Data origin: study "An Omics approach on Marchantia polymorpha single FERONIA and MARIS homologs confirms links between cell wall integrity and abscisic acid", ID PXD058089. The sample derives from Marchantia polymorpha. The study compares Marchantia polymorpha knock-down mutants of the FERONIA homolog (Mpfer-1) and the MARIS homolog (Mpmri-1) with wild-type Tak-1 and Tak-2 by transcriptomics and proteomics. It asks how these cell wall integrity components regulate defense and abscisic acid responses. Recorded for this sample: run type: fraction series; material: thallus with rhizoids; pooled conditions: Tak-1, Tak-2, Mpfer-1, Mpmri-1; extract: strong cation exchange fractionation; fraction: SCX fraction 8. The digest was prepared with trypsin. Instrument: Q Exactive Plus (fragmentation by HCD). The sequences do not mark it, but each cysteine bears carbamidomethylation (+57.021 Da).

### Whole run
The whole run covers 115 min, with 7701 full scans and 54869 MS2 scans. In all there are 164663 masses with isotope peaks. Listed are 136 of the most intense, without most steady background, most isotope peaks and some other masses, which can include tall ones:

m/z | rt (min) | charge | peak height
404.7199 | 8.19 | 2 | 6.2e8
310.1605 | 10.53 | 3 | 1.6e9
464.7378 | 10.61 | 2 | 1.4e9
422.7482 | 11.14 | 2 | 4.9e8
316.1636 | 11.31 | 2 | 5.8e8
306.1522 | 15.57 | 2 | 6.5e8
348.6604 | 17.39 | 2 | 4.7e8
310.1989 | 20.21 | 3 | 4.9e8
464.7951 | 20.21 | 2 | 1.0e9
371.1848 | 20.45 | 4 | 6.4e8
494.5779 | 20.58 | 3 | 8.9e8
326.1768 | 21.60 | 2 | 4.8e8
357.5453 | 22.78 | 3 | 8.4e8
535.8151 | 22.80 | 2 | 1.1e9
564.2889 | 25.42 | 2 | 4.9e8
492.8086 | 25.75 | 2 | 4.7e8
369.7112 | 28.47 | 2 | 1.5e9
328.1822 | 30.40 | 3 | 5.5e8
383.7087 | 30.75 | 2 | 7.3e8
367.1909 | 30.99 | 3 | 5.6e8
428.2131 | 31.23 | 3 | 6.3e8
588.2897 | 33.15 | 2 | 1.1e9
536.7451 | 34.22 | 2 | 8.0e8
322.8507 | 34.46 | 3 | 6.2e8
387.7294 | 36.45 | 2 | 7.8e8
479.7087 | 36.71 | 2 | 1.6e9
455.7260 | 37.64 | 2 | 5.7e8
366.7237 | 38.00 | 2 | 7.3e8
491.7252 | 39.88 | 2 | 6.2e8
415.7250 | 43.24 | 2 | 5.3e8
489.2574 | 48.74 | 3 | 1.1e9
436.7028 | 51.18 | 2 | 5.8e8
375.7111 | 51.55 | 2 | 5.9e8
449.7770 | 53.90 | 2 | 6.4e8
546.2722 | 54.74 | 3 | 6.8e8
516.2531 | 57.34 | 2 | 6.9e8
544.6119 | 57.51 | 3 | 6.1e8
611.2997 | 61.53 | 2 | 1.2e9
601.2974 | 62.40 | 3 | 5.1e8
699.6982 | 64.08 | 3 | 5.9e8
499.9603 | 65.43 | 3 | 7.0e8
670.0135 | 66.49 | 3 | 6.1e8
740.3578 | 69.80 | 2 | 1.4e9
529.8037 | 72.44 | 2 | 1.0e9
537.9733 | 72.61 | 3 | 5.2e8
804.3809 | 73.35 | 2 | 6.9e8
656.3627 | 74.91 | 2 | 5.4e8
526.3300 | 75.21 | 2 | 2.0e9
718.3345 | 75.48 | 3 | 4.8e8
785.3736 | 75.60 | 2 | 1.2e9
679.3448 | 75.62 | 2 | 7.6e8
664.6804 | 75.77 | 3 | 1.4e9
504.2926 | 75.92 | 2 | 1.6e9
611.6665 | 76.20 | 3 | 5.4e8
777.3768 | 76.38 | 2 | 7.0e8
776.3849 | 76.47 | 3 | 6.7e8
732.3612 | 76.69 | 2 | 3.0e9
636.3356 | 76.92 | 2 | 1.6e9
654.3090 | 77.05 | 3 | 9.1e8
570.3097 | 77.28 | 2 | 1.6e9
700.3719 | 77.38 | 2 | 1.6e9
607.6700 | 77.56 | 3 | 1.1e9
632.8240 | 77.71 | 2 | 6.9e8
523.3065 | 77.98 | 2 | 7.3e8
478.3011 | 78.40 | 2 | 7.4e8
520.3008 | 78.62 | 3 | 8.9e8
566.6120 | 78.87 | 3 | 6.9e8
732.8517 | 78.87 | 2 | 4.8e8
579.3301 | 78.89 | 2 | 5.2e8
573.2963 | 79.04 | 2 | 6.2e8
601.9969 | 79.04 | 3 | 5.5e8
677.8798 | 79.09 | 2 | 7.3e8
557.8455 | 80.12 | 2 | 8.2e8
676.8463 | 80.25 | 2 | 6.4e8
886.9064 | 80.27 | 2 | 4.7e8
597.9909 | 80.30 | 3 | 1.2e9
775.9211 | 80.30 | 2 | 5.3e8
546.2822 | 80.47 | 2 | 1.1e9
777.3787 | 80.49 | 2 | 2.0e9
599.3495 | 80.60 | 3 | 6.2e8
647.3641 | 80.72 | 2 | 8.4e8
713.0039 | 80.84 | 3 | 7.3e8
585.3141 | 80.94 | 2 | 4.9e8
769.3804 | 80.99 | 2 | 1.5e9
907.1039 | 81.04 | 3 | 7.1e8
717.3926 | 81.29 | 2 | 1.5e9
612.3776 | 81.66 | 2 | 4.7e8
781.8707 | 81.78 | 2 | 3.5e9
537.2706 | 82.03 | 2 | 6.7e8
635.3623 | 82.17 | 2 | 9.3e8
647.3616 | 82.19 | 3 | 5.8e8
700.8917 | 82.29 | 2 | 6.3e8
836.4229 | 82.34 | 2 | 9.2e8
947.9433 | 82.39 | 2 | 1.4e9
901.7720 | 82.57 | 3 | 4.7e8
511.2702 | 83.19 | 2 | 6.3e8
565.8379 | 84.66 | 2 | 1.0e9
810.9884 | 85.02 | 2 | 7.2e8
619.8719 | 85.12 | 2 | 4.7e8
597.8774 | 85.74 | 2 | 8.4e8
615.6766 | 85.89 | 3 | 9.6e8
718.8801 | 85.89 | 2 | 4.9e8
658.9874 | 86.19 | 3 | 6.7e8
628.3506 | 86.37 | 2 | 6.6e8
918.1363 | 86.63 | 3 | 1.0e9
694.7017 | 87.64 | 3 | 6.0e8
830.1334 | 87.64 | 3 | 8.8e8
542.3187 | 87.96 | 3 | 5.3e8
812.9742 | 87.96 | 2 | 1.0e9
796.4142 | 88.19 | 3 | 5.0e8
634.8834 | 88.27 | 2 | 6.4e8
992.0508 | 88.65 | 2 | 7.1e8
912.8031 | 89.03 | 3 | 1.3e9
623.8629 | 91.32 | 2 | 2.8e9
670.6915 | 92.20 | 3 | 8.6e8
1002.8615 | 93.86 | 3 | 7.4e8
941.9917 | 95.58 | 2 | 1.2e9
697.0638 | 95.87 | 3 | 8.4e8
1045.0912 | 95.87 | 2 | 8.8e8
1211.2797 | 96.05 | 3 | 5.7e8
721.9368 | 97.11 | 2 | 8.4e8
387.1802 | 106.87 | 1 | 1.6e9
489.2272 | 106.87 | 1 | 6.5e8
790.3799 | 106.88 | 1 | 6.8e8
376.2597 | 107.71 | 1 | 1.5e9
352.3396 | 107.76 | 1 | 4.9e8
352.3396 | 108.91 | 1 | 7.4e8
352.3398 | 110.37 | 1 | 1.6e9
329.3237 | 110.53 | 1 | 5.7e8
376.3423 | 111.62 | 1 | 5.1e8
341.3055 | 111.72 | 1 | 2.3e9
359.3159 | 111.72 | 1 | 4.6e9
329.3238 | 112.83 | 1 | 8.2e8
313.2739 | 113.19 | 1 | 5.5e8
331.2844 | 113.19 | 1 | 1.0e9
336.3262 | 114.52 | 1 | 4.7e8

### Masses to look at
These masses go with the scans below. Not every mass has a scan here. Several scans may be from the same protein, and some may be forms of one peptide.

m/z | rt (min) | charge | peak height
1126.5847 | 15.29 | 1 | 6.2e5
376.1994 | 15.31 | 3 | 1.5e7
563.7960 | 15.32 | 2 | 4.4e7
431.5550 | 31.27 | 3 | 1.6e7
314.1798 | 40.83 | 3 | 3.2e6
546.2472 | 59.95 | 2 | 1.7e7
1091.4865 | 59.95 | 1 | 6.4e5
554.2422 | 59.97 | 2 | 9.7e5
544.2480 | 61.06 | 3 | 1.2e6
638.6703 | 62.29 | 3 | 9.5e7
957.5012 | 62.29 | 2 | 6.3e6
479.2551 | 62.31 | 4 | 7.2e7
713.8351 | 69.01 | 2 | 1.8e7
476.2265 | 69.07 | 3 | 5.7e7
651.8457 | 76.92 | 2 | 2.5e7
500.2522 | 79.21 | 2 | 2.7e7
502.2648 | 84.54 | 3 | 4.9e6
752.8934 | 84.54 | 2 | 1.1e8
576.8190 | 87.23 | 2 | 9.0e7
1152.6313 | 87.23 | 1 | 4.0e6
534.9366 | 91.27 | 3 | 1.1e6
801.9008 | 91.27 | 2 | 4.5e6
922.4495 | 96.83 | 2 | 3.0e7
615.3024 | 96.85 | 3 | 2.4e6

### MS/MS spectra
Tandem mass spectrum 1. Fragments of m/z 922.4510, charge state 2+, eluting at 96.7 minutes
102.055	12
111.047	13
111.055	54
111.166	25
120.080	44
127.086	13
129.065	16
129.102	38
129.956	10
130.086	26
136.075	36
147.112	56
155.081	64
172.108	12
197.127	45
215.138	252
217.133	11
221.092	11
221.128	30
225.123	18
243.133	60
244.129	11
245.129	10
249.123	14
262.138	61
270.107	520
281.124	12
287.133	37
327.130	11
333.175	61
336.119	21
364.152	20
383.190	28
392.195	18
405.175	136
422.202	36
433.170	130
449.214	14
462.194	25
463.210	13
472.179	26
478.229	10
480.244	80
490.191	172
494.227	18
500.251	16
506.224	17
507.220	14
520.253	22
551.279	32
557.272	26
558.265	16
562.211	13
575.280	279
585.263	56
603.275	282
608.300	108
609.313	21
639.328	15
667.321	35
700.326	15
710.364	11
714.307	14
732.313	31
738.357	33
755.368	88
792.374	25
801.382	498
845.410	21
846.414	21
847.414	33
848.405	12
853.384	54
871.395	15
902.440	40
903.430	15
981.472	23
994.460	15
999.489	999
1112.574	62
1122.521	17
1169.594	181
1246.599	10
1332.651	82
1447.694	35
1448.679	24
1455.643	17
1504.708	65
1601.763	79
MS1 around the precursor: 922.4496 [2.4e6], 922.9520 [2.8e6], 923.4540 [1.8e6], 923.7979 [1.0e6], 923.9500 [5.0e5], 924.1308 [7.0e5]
Call: EIPGDYGLPFFGAFADK
Reliability: confident
Source protein: Allene oxide synthase (AXG93_1748s1120, A0A176VJS1)
Peak labels:
102.055,a1+
120.080,F immonium
127.086,internal PG-CO
129.065,internal GA
129.102,y1-H2O+
130.086,y1-NH3+
136.075,Y immonium
147.112,y1+
155.081,internal PG
215.138,a2+
217.133,internal PF-CO
221.092,internal YG
225.123,b2-H2O+
243.133,b2+
244.129,y2-H2O+
245.129,internal PF
262.138,y2+
270.107,internal PGD
333.175,y3+
336.119,internal GDY
383.190,internal IPGD
392.195,internal PFF
405.175,internal AFAD
433.170,internal PGDY
449.214,internal PFFG
480.244,y4+
490.191,internal PGDYG
494.227,b5-H2O+
500.251,y9++
520.253,internal PFFGA
551.279,y5+
603.275,internal PGDYGL
608.300,y6+
667.321,internal PFFGAF
714.307,b7-H2O+
732.313,b7+
755.368,y7+
792.374,y15-H2O++
801.382,y15++
845.410,b8+
846.414,b8+ iso1
902.440,y8+
981.472,y9-H2O+
999.489,y9+
1112.574,y10+
1169.594,y11+
1332.651,y12+
1447.694,y13+
1504.708,y14+
1601.763,y15+

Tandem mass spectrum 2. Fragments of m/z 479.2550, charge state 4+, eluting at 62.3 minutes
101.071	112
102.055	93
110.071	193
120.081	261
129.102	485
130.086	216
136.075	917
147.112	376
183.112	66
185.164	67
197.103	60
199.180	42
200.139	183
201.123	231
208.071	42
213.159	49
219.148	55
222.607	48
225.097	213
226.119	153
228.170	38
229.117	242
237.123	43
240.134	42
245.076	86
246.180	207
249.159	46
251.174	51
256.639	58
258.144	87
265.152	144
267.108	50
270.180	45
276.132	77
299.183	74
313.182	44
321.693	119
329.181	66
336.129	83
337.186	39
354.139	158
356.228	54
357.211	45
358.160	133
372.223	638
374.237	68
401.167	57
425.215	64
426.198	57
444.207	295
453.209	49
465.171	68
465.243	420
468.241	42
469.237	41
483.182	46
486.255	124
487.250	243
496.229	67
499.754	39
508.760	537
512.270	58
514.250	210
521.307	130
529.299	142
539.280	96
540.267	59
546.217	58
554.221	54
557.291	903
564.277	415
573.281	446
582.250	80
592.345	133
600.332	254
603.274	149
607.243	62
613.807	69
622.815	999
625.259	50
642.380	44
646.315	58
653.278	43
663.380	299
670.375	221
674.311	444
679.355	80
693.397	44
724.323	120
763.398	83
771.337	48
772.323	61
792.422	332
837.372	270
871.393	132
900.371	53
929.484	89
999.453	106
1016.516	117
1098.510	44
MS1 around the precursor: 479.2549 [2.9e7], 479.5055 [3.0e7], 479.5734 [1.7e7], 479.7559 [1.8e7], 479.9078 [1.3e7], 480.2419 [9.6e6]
Call: AKEDLIVESHEAAFQVK
Reliability: confident
Source protein: Allene oxide synthase (AXG93_1748s1120, A0A176VJS1)
Peak labels:
101.071,Q immonium
102.055,E immonium
110.071,H immonium
120.081,F immonium
129.102,y1-H2O+
130.086,y1-NH3+
147.112,y1+
183.112,b2-NH3+
185.164,internal IV-CO
197.103,internal SH-CO
200.139,b2+
201.123,internal DL-CO
213.159,internal IV
222.607,b4++
225.097,internal SH
228.170,y2-H2O+
229.117,internal DL
240.134,internal KE-H2O
245.076,internal ED
246.180,y2+
258.144,internal KE
267.108,internal HE
276.132,internal FQ
329.181,b3+
336.129,internal ESH-H2O
354.139,internal ESH
356.228,y3-H2O+
357.211,y3-NH3+
358.160,internal EDL
374.237,y3+
426.198,b4-H2O+
444.207,b4+
453.209,internal VESH
465.243,y8++
483.182,internal ESHE
486.255,internal KEDL
499.754,y9-H2O++
508.760,y9++
521.307,y4+
529.299,a5+
539.280,b5-H2O+
540.267,b5-NH3+
557.291,b5+
564.277,y10-H2O++
573.281,y10++
592.345,y5+
613.807,y11-H2O++
622.815,y11++
642.380,a6+
663.380,y6+
670.375,b6+
679.355,y12++
792.422,y7+
929.484,y8+
1016.516,y9+
Likely also present: KPDFDAYIDPQK, charge 3, m/z 479.57; its peaks: y3+ 372.223, y4+ 487.250, y5+ 600.332, b5+ 603.274, b6+ 674.311, y6+ 763.398, b7+ 837.372

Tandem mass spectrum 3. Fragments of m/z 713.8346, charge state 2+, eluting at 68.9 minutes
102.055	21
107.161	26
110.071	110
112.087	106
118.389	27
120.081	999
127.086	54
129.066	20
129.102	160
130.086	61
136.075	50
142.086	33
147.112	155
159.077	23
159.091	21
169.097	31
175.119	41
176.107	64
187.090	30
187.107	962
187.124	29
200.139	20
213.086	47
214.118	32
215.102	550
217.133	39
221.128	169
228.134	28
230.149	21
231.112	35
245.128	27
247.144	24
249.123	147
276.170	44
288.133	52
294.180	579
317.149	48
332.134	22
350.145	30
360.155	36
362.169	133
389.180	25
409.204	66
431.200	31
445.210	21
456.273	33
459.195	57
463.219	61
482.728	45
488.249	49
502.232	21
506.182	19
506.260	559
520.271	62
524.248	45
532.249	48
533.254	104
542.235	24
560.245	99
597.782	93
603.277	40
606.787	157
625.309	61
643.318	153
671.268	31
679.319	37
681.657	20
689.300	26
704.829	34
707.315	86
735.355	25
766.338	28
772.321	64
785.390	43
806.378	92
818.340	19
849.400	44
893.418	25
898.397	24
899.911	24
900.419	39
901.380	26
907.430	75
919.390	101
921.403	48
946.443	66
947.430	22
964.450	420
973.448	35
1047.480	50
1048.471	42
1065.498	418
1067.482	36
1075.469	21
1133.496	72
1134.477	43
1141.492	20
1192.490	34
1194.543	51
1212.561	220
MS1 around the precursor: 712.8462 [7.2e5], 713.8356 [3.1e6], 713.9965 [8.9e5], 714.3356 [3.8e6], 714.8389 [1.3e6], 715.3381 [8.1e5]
Call: DVFTGTYHPDFK
Reliability: confident
Source protein: Allene oxide synthase (AXG93_1748s1120, A0A176VJS1)
Peak labels:
110.071,H immonium
120.081,F immonium
129.102,y1-H2O+
130.086,y1-NH3+
136.075,Y immonium
147.112,y1+
159.077,internal TG
187.107,a2+
213.086,internal PD
215.102,b2+
221.128,internal FT-CO
231.112,internal FT-H2O
247.144,internal VF
249.123,internal FT
276.170,y2-H2O+
294.180,y2+
350.145,internal HPD
360.155,internal PDF
362.169,b3+
409.204,y3+
445.210,b4-H2O+
459.195,internal GTYH
463.219,b4+
482.728,y8++
488.249,y4-H2O+
502.232,b5-H2O+
506.260,y4+
524.248,y9-H2O++
533.254,y9++
597.782,y10-H2O++
603.277,b6-H2O+
606.787,y10++
625.309,y5-H2O+
643.318,y5+
704.829,prec-H2O++
766.338,b7-H2O+
806.378,y6+
893.418,a8+
907.430,y7+
921.403,b8+
946.443,y8-H2O+
947.430,y8-NH3+
964.450,y8+
1047.480,y9-H2O+
1048.471,y9-NH3+
1065.498,y9+
1133.496,b10+
1212.561,y10+

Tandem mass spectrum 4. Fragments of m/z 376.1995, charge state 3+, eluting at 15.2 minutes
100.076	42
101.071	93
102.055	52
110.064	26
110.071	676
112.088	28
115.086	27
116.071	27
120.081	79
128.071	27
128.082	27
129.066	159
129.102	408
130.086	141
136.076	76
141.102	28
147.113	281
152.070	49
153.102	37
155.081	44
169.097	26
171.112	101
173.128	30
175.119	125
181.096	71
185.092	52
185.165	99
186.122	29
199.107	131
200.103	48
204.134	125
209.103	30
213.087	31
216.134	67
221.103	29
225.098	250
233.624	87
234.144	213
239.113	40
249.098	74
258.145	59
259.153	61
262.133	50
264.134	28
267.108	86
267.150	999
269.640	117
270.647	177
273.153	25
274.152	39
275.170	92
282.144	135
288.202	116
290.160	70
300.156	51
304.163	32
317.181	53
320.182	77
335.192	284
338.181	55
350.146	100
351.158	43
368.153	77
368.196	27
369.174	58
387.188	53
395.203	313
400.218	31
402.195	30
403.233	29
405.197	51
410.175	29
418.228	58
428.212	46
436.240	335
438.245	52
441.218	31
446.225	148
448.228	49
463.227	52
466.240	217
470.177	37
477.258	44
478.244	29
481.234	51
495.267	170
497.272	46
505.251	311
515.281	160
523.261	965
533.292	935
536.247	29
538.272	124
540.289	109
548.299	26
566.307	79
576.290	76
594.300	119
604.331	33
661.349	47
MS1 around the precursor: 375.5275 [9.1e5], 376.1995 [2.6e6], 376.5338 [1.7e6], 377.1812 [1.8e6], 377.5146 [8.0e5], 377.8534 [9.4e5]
Call: HSLGAGAPTTSK
Reliability: confident
Source protein: Allene oxide synthase (AXG93_1748s1120, A0A176VJS1)
Peak labels:
101.071,internal GA-CO
110.071,H immonium
129.066,internal GA
129.102,y1-H2O+
130.086,y1-NH3+
141.102,internal AP-CO
147.113,y1+
169.097,internal AP
171.112,internal LG
181.096,internal PT-H2O
199.107,internal PT
200.103,internal AGA
216.134,y2-H2O+
225.098,b2+
233.624,b5++
234.144,y2+
258.145,y5-H2O++
262.133,b6++
267.150,y5++
282.144,internal PTT-H2O
300.156,internal PTT
317.181,y3-H2O+
335.192,y3+
338.181,b3+
387.188,internal PTTS
395.203,b4+
418.228,y4-H2O+
436.240,y4+
438.245,a5+
448.228,b5-H2O+
466.240,b5+
495.267,y11++
505.251,b6-H2O+
515.281,y5-H2O+
523.261,b6+
533.292,y5+
566.307,a7+
576.290,b7-H2O+
594.300,b7+
604.331,y6+
661.349,y7+

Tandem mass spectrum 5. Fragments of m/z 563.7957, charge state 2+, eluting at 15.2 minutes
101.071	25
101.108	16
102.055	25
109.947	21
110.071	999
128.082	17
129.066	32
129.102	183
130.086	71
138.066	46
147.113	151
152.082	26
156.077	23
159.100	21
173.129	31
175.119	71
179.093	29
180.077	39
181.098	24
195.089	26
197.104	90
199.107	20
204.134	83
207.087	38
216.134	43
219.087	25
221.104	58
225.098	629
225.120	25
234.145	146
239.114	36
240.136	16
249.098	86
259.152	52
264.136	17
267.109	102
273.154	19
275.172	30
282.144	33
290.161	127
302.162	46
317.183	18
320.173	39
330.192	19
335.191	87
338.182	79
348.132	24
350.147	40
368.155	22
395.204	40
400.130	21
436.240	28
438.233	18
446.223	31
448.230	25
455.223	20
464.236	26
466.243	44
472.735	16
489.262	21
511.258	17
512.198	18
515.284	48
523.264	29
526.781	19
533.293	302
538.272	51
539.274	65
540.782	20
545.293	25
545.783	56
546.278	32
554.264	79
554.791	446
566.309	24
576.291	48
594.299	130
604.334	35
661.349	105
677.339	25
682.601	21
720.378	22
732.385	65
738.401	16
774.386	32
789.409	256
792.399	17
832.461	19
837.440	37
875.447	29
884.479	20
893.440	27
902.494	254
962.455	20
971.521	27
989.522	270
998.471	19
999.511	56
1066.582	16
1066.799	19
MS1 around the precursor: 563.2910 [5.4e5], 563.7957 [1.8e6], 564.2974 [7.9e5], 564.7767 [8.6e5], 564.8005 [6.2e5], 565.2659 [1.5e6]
The same neutral mass as scan 4, at another charge and at about the same time. Recurring here: that scan's b7+, y1+, y2+, y3+, y4+, y5+, y6+ and y7+.
Call: HSLGAGAPTTSK
Reliability: confident
Source protein: Allene oxide synthase (AXG93_1748s1120, A0A176VJS1)
Peak labels:
101.071,internal GA-CO
101.108,K immonium
110.071,H immonium
129.066,internal GA
129.102,y1-H2O+
130.086,y1-NH3+
147.113,y1+
181.098,internal PT-H2O
197.104,a2+
199.107,internal PT
207.087,b2-H2O+
216.134,y2-H2O+
225.098,b2+
234.145,y2+
317.183,y3-H2O+
320.173,b3-H2O+
335.191,y3+
338.182,b3+
395.204,b4+
436.240,y4+
448.230,b5-H2O+
466.243,b5+
515.284,y5-H2O+
523.264,b6+
533.293,y5+
554.791,prec-H2O++
576.291,b7-H2O+
594.299,b7+
604.334,y6+
661.349,y7+
732.385,y8+
774.386,b9-H2O+
789.409,y9+
792.399,b9+
884.479,y10-H2O+
893.440,b10+
902.494,y10+
971.521,y11-H2O+
989.522,y11+

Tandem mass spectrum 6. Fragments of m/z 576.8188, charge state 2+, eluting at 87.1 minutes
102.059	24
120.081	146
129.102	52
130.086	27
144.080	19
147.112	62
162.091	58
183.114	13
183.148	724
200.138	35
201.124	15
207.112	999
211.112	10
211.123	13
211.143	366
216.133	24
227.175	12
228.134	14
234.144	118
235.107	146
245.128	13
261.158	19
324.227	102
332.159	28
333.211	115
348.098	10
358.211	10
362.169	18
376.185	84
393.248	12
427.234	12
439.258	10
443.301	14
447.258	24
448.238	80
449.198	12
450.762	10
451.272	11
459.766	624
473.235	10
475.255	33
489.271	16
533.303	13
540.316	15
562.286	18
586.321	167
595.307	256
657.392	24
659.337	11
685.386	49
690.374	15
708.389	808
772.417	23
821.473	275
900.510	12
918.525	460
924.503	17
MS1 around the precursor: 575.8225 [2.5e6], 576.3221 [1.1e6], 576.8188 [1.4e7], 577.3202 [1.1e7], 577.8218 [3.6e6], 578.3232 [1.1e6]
Call: SFPILFDVSK
Reliability: confident
Source protein: Allene oxide synthase (AXG93_1748s1120, A0A176VJS1)
Peak labels:
120.081,F immonium
129.102,y1-H2O+
130.086,y1-NH3+
147.112,y1+
183.148,internal PI-CO
207.112,a2+
211.143,internal PI
216.133,y2-H2O+
227.175,internal IL
234.144,y2+
235.107,b2+
245.128,internal FP
261.158,internal LF
324.227,internal PIL
332.159,b3+
333.211,y3+
358.211,internal FPI
362.169,internal FDV
376.185,internal LFD
427.234,b4-H2O+
448.238,y4+
449.198,internal FDVS
450.762,y8-H2O++
459.766,y8++
475.255,internal LFDV
489.271,internal ILFD
533.303,y9++
540.316,b5-H2O+
586.321,internal PILFD
595.307,y5+
685.386,internal PILFDV
690.374,y6-H2O+
708.389,y6+
821.473,y7+
900.510,y8-H2O+
918.525,y8+

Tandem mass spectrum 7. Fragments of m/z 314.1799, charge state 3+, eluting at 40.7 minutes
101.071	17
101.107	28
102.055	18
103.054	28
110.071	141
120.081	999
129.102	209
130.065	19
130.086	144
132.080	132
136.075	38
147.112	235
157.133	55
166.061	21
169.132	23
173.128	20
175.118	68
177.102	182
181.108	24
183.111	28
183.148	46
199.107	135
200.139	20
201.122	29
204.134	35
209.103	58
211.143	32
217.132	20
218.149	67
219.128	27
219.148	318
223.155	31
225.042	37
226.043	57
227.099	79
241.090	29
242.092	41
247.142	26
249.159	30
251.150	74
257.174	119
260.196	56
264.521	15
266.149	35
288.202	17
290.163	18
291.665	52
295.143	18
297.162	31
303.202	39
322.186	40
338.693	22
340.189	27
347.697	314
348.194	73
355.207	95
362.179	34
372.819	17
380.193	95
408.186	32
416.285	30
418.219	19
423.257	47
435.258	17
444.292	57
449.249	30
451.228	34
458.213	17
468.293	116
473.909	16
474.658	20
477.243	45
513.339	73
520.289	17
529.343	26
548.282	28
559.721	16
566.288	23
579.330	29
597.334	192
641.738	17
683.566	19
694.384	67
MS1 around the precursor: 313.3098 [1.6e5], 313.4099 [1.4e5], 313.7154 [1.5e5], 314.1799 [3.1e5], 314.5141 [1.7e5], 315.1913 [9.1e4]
Call: VFPELHAK
Reliability: confident
Source protein: Allene oxide synthase (AXG93_1748s1120, A0A176VJS1)
Peak labels:
101.107,K immonium
102.055,E immonium
110.071,H immonium
120.081,F immonium
129.102,y1-H2O+
130.086,y1-NH3+
147.112,y1+
181.108,internal HA-CO
200.139,y2-H2O+
201.122,y2-NH3+
209.103,internal HA
218.149,y2+
219.148,a2+
223.155,internal LH-CO
247.142,b2+
251.150,internal LH
290.163,y5-H2O++
322.186,internal LHA
338.693,y6-H2O++
347.697,y6++
355.207,y3+
362.179,internal ELH-H2O
380.193,internal ELH
451.228,internal ELHA
468.293,y4+
477.243,internal PELH
548.282,internal PELHA
597.334,y5+
694.384,y6+

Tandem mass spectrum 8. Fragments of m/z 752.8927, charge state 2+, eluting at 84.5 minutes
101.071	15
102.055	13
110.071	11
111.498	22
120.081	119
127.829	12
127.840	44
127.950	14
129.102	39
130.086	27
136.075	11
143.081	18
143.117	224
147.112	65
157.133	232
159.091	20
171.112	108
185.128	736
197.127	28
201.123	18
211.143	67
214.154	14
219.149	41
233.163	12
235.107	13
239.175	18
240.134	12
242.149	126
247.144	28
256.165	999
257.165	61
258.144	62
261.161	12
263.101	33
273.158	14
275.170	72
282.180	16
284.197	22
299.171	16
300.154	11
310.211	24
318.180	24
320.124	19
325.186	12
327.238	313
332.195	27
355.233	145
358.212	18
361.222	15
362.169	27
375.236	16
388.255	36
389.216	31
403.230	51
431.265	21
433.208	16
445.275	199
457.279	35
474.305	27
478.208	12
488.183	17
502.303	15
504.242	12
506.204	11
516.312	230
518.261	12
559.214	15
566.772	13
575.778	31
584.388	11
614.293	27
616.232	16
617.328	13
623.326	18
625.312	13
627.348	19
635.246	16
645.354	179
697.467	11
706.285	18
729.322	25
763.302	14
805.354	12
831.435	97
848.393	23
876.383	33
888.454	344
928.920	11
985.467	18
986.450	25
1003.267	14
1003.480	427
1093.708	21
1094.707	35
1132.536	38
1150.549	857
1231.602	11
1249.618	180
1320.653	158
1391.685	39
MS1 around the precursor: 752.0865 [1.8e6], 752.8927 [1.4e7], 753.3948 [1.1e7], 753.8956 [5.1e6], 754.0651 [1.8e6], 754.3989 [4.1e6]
Call: LAAVFDGWEAGLQK
Reliability: confident
Source protein: Allene oxide synthase (AXG93_1748s1120, A0A176VJS1)
Peak labels:
101.071,Q immonium
102.055,E immonium
120.081,F immonium
129.102,y1-H2O+
130.086,y1-NH3+
143.081,internal AA
143.117,internal AV-CO
147.112,y1+
157.133,a2+
159.091,W immonium
171.112,internal AV
185.128,b2+
214.154,internal LQ-CO
219.149,internal VF-CO
235.107,internal FD-CO
242.149,internal LQ
247.144,internal VF
256.165,b3+
258.144,y2-NH3+
263.101,internal FD
275.170,y2+
299.171,internal GLQ
318.180,internal AVF
320.124,internal FDG
327.238,a4+
355.233,b4+
362.169,internal VFD
388.255,y3+
389.216,internal AAVF
433.208,internal AVFD
445.275,y4+
474.305,a5+
502.303,b5+
506.204,internal FDGW
516.312,y5+
566.772,y10-H2O++
575.778,y10++
617.328,b6+
625.312,y11++
627.348,y6-H2O+
645.354,y6+
831.435,y7+
888.454,y8+
985.467,y9-H2O+
986.450,y9-NH3+
1003.480,y9+
1132.536,y10-H2O+
1150.549,y10+
1231.602,y11-H2O+
1249.618,y11+
1320.653,y12+
1391.685,y13+

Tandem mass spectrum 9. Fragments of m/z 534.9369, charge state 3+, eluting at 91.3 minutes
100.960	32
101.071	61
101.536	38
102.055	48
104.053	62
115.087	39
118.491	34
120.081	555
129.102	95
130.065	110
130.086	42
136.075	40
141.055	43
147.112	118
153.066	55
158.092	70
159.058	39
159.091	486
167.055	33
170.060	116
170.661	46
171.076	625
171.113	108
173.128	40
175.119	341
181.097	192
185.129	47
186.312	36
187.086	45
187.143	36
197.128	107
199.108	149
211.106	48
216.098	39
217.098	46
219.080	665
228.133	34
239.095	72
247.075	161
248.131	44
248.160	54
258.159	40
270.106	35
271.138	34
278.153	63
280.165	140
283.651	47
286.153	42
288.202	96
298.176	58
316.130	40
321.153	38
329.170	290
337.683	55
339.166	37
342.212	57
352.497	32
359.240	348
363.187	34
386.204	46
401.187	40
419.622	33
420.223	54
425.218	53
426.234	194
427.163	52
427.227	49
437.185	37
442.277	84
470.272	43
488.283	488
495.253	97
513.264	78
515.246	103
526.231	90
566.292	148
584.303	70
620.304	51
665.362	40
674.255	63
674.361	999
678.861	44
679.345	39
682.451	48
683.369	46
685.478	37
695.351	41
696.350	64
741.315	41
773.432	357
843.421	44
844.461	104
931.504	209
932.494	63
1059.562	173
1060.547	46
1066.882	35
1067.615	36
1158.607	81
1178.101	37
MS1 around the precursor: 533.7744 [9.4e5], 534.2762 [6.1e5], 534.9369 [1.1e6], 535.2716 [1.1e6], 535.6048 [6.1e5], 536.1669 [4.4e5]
Call: DMPTVQSAVWEALR
Reliability: confident
Source protein: Allene oxide synthase (AXG93_1748s1120, A0A176VJS1)
Peak labels:
101.071,Q immonium
102.055,E immonium
104.053,M immonium
158.092,y1-NH3+
159.091,W immonium
171.113,internal AV
175.119,y1+
181.097,internal PT-H2O
185.129,internal AL
199.108,internal PT
216.098,internal QS
219.080,a2+
228.133,internal VQ
247.075,b2+
258.159,internal VW-CO
280.165,internal PTV-H2O
286.153,internal VW
288.202,y2+
298.176,internal PTV
316.130,a3+
329.170,y5-NH3++
337.683,y5++
342.212,y3-NH3+
359.240,y3+
386.204,internal VQSA
426.234,internal PTVQ
427.163,b4-H2O+
470.272,y4-H2O+
488.283,y4+
513.264,internal PTVQS
526.231,b5-H2O+
584.303,internal PTVQSA
674.361,y5+
678.861,y12++
741.315,b7-H2O+
773.432,y6+
844.461,y7+
931.504,y8+
1059.562,y9+
1158.607,y10+

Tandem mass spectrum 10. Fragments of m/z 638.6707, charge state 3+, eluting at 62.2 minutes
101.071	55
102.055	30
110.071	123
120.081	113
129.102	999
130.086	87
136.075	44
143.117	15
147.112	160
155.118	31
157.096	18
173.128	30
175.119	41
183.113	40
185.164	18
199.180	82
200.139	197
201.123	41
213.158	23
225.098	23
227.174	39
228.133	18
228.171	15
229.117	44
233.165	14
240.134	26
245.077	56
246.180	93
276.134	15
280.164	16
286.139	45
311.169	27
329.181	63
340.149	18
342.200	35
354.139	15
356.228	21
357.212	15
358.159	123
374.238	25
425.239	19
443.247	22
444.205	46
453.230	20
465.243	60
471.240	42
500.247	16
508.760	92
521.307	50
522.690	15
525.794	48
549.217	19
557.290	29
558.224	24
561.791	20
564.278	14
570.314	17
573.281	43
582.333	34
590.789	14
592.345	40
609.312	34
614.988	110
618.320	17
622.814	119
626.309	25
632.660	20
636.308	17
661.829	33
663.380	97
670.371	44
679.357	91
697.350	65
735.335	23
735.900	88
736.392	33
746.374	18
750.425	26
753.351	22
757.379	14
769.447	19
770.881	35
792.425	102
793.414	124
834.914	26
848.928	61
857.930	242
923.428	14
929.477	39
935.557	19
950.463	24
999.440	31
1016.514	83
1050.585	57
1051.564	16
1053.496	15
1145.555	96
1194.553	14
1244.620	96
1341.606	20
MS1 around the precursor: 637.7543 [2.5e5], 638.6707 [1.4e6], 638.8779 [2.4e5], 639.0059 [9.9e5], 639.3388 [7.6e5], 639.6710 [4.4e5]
The same neutral mass as scan 2, in a different charge state and at about the same time. Shared peaks include scan 2's y7+, y8+, y8++, y9+, y9++, y10++, y11++ and y12++.
Call: AKEDLIVESHEAAFQVK
Reliability: confident
Source protein: Allene oxide synthase (AXG93_1748s1120, A0A176VJS1)
Peak labels:
101.071,Q immonium
102.055,E immonium
110.071,H immonium
120.081,F immonium
129.102,y1-H2O+
130.086,y1-NH3+
147.112,y1+
183.113,b2-NH3+
185.164,internal IV-CO
199.180,internal LI-CO
200.139,b2+
201.123,internal DL-CO
213.158,internal IV
225.098,internal SH
227.174,internal LI
228.133,internal QV
228.171,y2-H2O+
229.117,internal DL
245.077,internal ED
246.180,y2+
276.134,internal FQ
311.169,b3-H2O+
329.181,b3+
340.149,internal EDL-H2O
342.200,internal DLI
354.139,internal ESH
356.228,y3-H2O+
357.212,y3-NH3+
358.159,internal EDL
374.238,y3+
444.205,b4+
465.243,y8++
471.240,internal EDLI
500.247,y9-NH3++
508.760,y9++
521.307,y4+
557.290,b5+
561.791,b10++
564.278,y10-H2O++
573.281,y10++
592.345,y5+
614.988,y16+++
622.814,y11++
626.309,b11++
632.660,prec-H2O+++
661.829,b12++
663.380,y6+
670.371,b6+
679.357,y12++
697.350,b13++
735.900,y13++
769.447,b7+
770.881,b14++
792.425,y7+
793.414,y14++
834.914,b15++
848.928,y15-H2O++
857.930,y15++
929.477,y8+
1016.514,y9+
1145.555,y10+
1244.620,y11+

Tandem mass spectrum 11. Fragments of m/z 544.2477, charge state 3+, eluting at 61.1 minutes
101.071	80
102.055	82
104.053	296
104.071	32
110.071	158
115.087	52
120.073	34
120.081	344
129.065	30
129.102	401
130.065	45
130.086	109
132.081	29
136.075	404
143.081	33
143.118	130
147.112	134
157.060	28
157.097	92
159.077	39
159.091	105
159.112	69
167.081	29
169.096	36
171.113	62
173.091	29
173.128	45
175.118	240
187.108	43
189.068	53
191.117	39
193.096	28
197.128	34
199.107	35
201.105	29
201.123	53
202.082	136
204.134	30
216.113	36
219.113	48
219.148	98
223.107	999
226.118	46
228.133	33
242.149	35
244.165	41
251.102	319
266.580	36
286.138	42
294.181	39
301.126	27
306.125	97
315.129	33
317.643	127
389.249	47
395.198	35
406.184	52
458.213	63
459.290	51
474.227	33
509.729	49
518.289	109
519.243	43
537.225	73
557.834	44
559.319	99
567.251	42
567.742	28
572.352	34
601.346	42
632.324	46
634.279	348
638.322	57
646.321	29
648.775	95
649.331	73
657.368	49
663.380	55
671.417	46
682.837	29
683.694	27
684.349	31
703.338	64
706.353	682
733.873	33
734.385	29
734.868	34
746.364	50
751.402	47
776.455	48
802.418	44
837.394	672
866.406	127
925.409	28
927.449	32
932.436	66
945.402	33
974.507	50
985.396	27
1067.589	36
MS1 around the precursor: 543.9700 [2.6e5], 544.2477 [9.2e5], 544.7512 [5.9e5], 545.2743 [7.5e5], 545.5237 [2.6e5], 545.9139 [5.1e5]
Call: KGEM[+15.9949]LAGYMPMACR
Reliability: confident
Source protein: Allene oxide synthase (AXG93_1748s1120, A0A176VJS1)
Peak labels:
102.055,E immonium
104.053,M immonium
136.075,Y immonium
169.096,b2-NH3+
175.118,y1+
317.643,y5++
406.184,y3+
537.225,y4+
634.279,y5+
646.321,b6+
703.338,b7+
866.406,b8+
985.396,y8+

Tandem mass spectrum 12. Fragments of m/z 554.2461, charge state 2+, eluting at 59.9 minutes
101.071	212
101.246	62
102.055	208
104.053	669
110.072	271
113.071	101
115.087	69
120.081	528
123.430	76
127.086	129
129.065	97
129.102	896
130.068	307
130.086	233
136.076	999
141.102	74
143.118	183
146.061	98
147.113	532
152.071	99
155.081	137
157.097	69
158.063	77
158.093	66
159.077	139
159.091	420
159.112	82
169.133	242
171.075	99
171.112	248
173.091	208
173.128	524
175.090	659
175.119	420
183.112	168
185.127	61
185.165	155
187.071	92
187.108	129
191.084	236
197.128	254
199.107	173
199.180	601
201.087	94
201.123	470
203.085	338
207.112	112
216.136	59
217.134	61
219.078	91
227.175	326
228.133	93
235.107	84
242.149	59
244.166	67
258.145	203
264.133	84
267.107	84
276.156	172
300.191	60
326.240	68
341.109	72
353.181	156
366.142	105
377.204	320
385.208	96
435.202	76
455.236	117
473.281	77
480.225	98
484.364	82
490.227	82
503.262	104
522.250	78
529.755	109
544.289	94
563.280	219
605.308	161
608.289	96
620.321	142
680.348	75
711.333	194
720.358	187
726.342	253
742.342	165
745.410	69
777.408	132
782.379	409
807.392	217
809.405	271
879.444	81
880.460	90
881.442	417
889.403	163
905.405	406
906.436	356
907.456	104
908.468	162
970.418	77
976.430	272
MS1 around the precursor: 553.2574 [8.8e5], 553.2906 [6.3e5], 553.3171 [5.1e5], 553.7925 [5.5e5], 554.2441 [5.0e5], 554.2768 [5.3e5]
Call: M[+15.9949]AYYWTEK
Reliability: confident
Source protein: Allene oxide synthase (AXG93_1748s1120, A0A176VJS1)
Peak labels:
102.055,E immonium
104.053,M immonium
129.102,y1-H2O+
130.086,y1-NH3+
136.076,Y immonium
147.113,y1+
155.081,b2-CH4SO+
159.091,W immonium
191.084,a2+
219.078,b2+
258.145,y2-H2O+
276.156,y2+
377.204,y3+
563.280,y4+
726.342,y5+
889.403,y6+

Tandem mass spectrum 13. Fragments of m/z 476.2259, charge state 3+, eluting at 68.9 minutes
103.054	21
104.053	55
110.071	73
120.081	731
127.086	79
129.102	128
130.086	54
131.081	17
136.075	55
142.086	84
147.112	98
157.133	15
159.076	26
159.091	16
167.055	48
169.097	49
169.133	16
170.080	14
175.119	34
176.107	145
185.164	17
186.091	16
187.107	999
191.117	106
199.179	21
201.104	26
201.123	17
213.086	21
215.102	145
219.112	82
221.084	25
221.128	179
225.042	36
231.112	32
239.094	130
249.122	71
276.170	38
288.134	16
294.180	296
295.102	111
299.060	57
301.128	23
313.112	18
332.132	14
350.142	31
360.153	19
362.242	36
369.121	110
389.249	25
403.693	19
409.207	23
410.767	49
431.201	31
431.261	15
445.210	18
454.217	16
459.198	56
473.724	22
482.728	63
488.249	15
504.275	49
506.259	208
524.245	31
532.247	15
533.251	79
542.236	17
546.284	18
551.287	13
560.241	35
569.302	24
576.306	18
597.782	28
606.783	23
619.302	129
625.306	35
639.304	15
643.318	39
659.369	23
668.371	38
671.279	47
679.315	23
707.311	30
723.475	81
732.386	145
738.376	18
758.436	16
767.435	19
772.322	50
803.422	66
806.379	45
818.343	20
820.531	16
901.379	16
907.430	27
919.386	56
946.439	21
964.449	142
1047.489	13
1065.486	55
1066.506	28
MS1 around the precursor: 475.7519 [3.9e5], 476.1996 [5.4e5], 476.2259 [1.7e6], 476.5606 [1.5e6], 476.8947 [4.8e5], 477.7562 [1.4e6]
The same neutral mass as scan 3, at another charge and at about the same time. Recurring here: that scan's y5+, y6+, y7+, y8+, y8++, y9+, y9++ and y10++.
Call: DVFTGTYHPDFK
Reliability: confident
Source protein: Allene oxide synthase (AXG93_1748s1120, A0A176VJS1)
Peak labels:
110.071,H immonium
120.081,F immonium
129.102,y1-H2O+
130.086,y1-NH3+
131.081,internal TG-CO
136.075,Y immonium
147.112,y1+
159.076,internal TG
187.107,a2+
213.086,internal PD
215.102,b2+
221.128,internal FT-CO
231.112,internal FT-H2O
249.122,internal FT
276.170,y2-H2O+
294.180,y2+
301.128,internal YH
350.142,internal HPD
360.153,internal PDF
403.693,y6++
409.207,y3+
445.210,b4-H2O+
454.217,y7++
459.198,internal GTYH
473.724,y8-H2O++
482.728,y8++
488.249,y4-H2O+
506.259,y4+
524.245,y9-H2O++
533.251,y9++
597.782,y10-H2O++
606.783,y10++
625.306,y5-H2O+
643.318,y5+
806.379,y6+
907.430,y7+
946.439,y8-H2O+
964.449,y8+
1047.489,y9-H2O+
1065.486,y9+

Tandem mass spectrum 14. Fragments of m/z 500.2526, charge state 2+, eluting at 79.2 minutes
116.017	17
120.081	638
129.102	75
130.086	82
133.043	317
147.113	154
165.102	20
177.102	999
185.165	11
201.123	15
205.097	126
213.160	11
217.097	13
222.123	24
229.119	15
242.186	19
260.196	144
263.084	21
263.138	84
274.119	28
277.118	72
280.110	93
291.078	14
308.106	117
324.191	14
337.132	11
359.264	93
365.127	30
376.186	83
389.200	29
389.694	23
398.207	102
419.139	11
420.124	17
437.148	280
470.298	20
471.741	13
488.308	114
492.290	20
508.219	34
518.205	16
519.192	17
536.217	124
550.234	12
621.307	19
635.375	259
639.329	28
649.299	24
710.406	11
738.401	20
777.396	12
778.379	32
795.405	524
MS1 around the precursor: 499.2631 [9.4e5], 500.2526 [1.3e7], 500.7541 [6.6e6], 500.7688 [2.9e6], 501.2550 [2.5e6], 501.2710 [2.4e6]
Call: GFCFEVLK
Reliability: confident
Source protein: Allene oxide synthase (AXG93_1748s1120, A0A176VJS1)
Peak labels:
120.081,F immonium
129.102,y1-H2O+
130.086,y1-NH3+
133.043,C(cam) immonium
147.113,y1+
177.102,a2+
185.165,internal VL-CO
201.123,internal EV-CO
205.097,b2+
213.160,internal VL
229.119,internal EV
242.186,y2-H2O+
260.196,y2+
277.118,internal FE
280.110,internal FC-CO
308.106,internal FC
337.132,a3+
359.264,y3+
365.127,b3+
376.186,internal FEV
389.200,y6-H2O++
389.694,y6-NH3++
398.207,y6++
419.139,internal CFE-H2O
437.148,internal CFE
470.298,y4-H2O+
471.741,y7++
488.308,y4+
536.217,internal CFEV
635.375,y5+
777.396,y6-H2O+
778.379,y6-NH3+
795.405,y6+

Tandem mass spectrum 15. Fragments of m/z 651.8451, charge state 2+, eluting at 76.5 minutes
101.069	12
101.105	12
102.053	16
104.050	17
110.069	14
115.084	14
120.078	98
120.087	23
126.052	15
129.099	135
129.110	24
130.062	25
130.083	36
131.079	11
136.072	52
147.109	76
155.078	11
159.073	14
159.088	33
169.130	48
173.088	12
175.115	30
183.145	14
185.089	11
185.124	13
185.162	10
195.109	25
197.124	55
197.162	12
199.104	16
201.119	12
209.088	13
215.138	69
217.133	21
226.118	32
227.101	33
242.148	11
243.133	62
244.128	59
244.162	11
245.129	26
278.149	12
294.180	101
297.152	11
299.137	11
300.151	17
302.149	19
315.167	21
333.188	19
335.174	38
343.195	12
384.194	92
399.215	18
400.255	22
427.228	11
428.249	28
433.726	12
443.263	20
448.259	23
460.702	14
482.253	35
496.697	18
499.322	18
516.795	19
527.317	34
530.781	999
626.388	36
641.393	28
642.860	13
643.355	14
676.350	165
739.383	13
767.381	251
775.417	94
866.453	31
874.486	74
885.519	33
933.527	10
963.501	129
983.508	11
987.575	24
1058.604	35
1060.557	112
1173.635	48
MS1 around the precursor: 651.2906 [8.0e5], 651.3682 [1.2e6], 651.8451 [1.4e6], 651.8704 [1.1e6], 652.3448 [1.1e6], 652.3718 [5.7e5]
Call: IEPPVPFQYGR
Reliability: probable
Source protein: Allene oxide synthase (AXG93_1748s1120, A0A176VJS1)
Peak labels:
215.138,a2+
217.133,internal PF-CO
227.101,internal EP
243.133,b2+
245.129,internal PF
294.180,internal PPV
384.194,y6++
433.726,y7++
482.253,y8++
530.781,y9++
767.381,y6+
866.453,y7+
963.501,y8+
1060.557,y9+

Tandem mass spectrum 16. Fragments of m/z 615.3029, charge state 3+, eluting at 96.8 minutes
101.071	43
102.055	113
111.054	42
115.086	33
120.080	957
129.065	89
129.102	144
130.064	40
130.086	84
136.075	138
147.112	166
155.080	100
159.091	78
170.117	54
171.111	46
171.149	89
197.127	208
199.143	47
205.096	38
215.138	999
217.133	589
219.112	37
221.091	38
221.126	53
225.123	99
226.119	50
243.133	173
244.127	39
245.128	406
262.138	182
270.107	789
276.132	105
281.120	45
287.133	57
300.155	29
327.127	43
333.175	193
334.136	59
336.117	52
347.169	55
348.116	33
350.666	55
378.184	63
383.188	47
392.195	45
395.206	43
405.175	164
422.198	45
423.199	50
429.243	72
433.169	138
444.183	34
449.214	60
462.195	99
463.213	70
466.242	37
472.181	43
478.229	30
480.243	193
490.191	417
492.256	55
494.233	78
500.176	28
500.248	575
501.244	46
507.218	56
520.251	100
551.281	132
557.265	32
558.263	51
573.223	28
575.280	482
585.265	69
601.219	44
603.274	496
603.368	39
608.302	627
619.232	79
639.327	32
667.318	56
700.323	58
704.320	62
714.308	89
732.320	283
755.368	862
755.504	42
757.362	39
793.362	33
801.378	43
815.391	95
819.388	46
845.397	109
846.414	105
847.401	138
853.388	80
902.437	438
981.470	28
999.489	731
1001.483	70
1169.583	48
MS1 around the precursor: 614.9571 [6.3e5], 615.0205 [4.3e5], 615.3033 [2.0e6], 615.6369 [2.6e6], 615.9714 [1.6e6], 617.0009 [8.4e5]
The same neutral mass as scan 1, in a different charge state and at about the same time. Shared peaks include scan 1's y5+, y6+, y7+, y8+, y9+, y9++, y11+ and y15++.
Call: EIPGDYGLPFFGAFADK
Reliability: confident
Source protein: Allene oxide synthase (AXG93_1748s1120, A0A176VJS1)
Peak labels:
101.071,internal GA-CO
102.055,a1+
120.080,F immonium
129.065,internal GA
129.102,y1-H2O+
130.086,y1-NH3+
136.075,Y immonium
147.112,y1+
155.080,internal PG
171.111,internal GL
205.096,internal FG
215.138,a2+
217.133,internal PF-CO
219.112,internal AF
221.091,internal YG
225.123,b2-H2O+
243.133,b2+
244.127,y2-H2O+
245.128,internal PF
262.138,y2+
270.107,internal PGD
276.132,internal FGA
333.175,y3+
334.136,internal FAD
336.117,internal GDY
347.169,internal GAFA
378.184,y7++
383.188,internal IPGD
392.195,internal PFF
405.175,internal AFAD
423.199,internal FFGA
433.169,internal PGDY
449.214,internal PFFG
463.213,y4-NH3+
480.243,y4+
490.191,internal PGDYG
500.248,y9++
520.251,internal PFFGA
551.281,y5+
603.274,internal PGDYGL
608.302,y6+
667.318,internal PFFGAF
704.320,a7+
714.308,b7-H2O+
732.320,b7+
755.368,y7+
801.378,y15++
845.397,b8+
902.437,y8+
981.470,y9-H2O+
999.489,y9+
1169.583,y11+

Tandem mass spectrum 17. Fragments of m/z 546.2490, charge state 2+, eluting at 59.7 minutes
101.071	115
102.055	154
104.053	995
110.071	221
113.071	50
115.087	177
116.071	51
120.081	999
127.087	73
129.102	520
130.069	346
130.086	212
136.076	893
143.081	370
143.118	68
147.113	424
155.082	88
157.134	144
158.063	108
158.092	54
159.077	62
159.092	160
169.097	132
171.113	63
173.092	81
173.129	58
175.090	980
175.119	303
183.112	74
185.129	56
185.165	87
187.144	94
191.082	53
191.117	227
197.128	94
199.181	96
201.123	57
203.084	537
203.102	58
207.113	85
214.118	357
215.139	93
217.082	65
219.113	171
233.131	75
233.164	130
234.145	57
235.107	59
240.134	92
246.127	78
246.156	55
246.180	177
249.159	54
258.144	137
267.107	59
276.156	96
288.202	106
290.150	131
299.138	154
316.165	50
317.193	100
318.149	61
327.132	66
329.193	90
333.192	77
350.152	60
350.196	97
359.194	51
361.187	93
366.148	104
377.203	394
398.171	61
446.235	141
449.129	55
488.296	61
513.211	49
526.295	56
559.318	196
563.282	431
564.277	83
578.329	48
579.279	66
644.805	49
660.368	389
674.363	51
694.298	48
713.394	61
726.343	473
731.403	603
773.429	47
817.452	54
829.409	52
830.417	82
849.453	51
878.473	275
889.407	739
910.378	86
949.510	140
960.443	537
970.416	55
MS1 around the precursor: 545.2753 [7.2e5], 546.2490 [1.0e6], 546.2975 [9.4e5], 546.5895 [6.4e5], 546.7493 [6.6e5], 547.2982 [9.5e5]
Against scan 12, this peptide measures about 15.99 Da lighter. The peaks in common include that scan's y1+, y2+, y3+, y4+, y5+ and y6+. Shifted by that mass: scan 12's b2+ to 203.084.
Call: MAYYWTEK
Reliability: confident
Source protein: Allene oxide synthase (AXG93_1748s1120, A0A176VJS1)
Peak labels:
102.055,E immonium
104.053,M immonium
129.102,y1-H2O+
130.086,y1-NH3+
136.076,Y immonium
147.113,y1+
159.092,W immonium
175.090,a2+
203.084,b2+
207.113,internal AY-CO
235.107,internal AY
258.144,y2-H2O+
276.156,y2+
299.138,internal YY-CO
327.132,internal YY
350.152,internal YW
359.194,y3-H2O+
366.148,b3+
377.203,y3+
398.171,internal AYY
513.211,internal YYW
563.282,y4+
726.343,y5+
889.407,y6+
960.443,y7+
Likely also present: AAAFATLEAAR, charge 2, m/z 546.30; its peaks: b2+ 143.081, y1+ 175.119, b3+ 214.118, y2+ 246.156, y3+ 317.193, b4+ 361.187, y4+ 446.235, y5+ 559.318, y6+ 660.368, y7+ 731.403, y8+ 878.473, y9+ 949.510

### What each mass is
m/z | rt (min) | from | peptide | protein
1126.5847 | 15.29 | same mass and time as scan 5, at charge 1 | HSLGAGAPTTSK | Allene oxide synthase (A0A176VJS1)
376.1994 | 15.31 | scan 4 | HSLGAGAPTTSK | Allene oxide synthase (A0A176VJS1)
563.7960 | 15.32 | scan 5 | HSLGAGAPTTSK | Allene oxide synthase (A0A176VJS1)
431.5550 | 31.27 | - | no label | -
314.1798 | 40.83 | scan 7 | VFPELHAK | Allene oxide synthase (A0A176VJS1)
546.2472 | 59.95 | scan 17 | MAYYWTEK | Allene oxide synthase (A0A176VJS1)
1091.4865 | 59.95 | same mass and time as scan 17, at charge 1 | MAYYWTEK | Allene oxide synthase (A0A176VJS1)
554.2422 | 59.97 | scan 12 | M[+15.9949]AYYWTEK | Allene oxide synthase (A0A176VJS1)
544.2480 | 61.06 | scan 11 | KGEM[+15.9949]LAGYMPMACR | Allene oxide synthase (A0A176VJS1)
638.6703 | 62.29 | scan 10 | AKEDLIVESHEAAFQVK | Allene oxide synthase (A0A176VJS1)
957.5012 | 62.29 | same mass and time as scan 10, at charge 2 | AKEDLIVESHEAAFQVK | Allene oxide synthase (A0A176VJS1)
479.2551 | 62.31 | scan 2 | AKEDLIVESHEAAFQVK | Allene oxide synthase (A0A176VJS1)
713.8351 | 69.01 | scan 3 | DVFTGTYHPDFK | Allene oxide synthase (A0A176VJS1)
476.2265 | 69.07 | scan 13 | DVFTGTYHPDFK | Allene oxide synthase (A0A176VJS1)
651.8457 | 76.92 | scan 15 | IEPPVPFQYGR | Allene oxide synthase (A0A176VJS1)
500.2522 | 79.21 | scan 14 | GFCFEVLK | Allene oxide synthase (A0A176VJS1)
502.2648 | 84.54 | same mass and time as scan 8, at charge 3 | LAAVFDGWEAGLQK | Allene oxide synthase (A0A176VJS1)
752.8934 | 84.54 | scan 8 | LAAVFDGWEAGLQK | Allene oxide synthase (A0A176VJS1)
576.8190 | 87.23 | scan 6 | SFPILFDVSK | Allene oxide synthase (A0A176VJS1)
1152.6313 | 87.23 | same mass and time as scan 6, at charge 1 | SFPILFDVSK | Allene oxide synthase (A0A176VJS1)
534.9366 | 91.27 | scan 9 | DMPTVQSAVWEALR | Allene oxide synthase (A0A176VJS1)
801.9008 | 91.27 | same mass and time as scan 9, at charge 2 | DMPTVQSAVWEALR | Allene oxide synthase (A0A176VJS1)
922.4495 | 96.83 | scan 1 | EIPGDYGLPFFGAFADK | Allene oxide synthase (A0A176VJS1)
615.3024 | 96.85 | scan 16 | EIPGDYGLPFFGAFADK | Allene oxide synthase (A0A176VJS1)

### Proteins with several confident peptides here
- Scans 1, 2, 3, 4, 5, 6, 7, 8, 9, 10, 11, 12, 13, 14, 15, 16 and 17: 12 peptides of Allene oxide synthase (AXG93_1748s1120, A0A176VJS1). These scans cover residues 85-109, 150-159, 164-175, 198-205, 211-232, 266-277 and 408-463 of its 619 residues.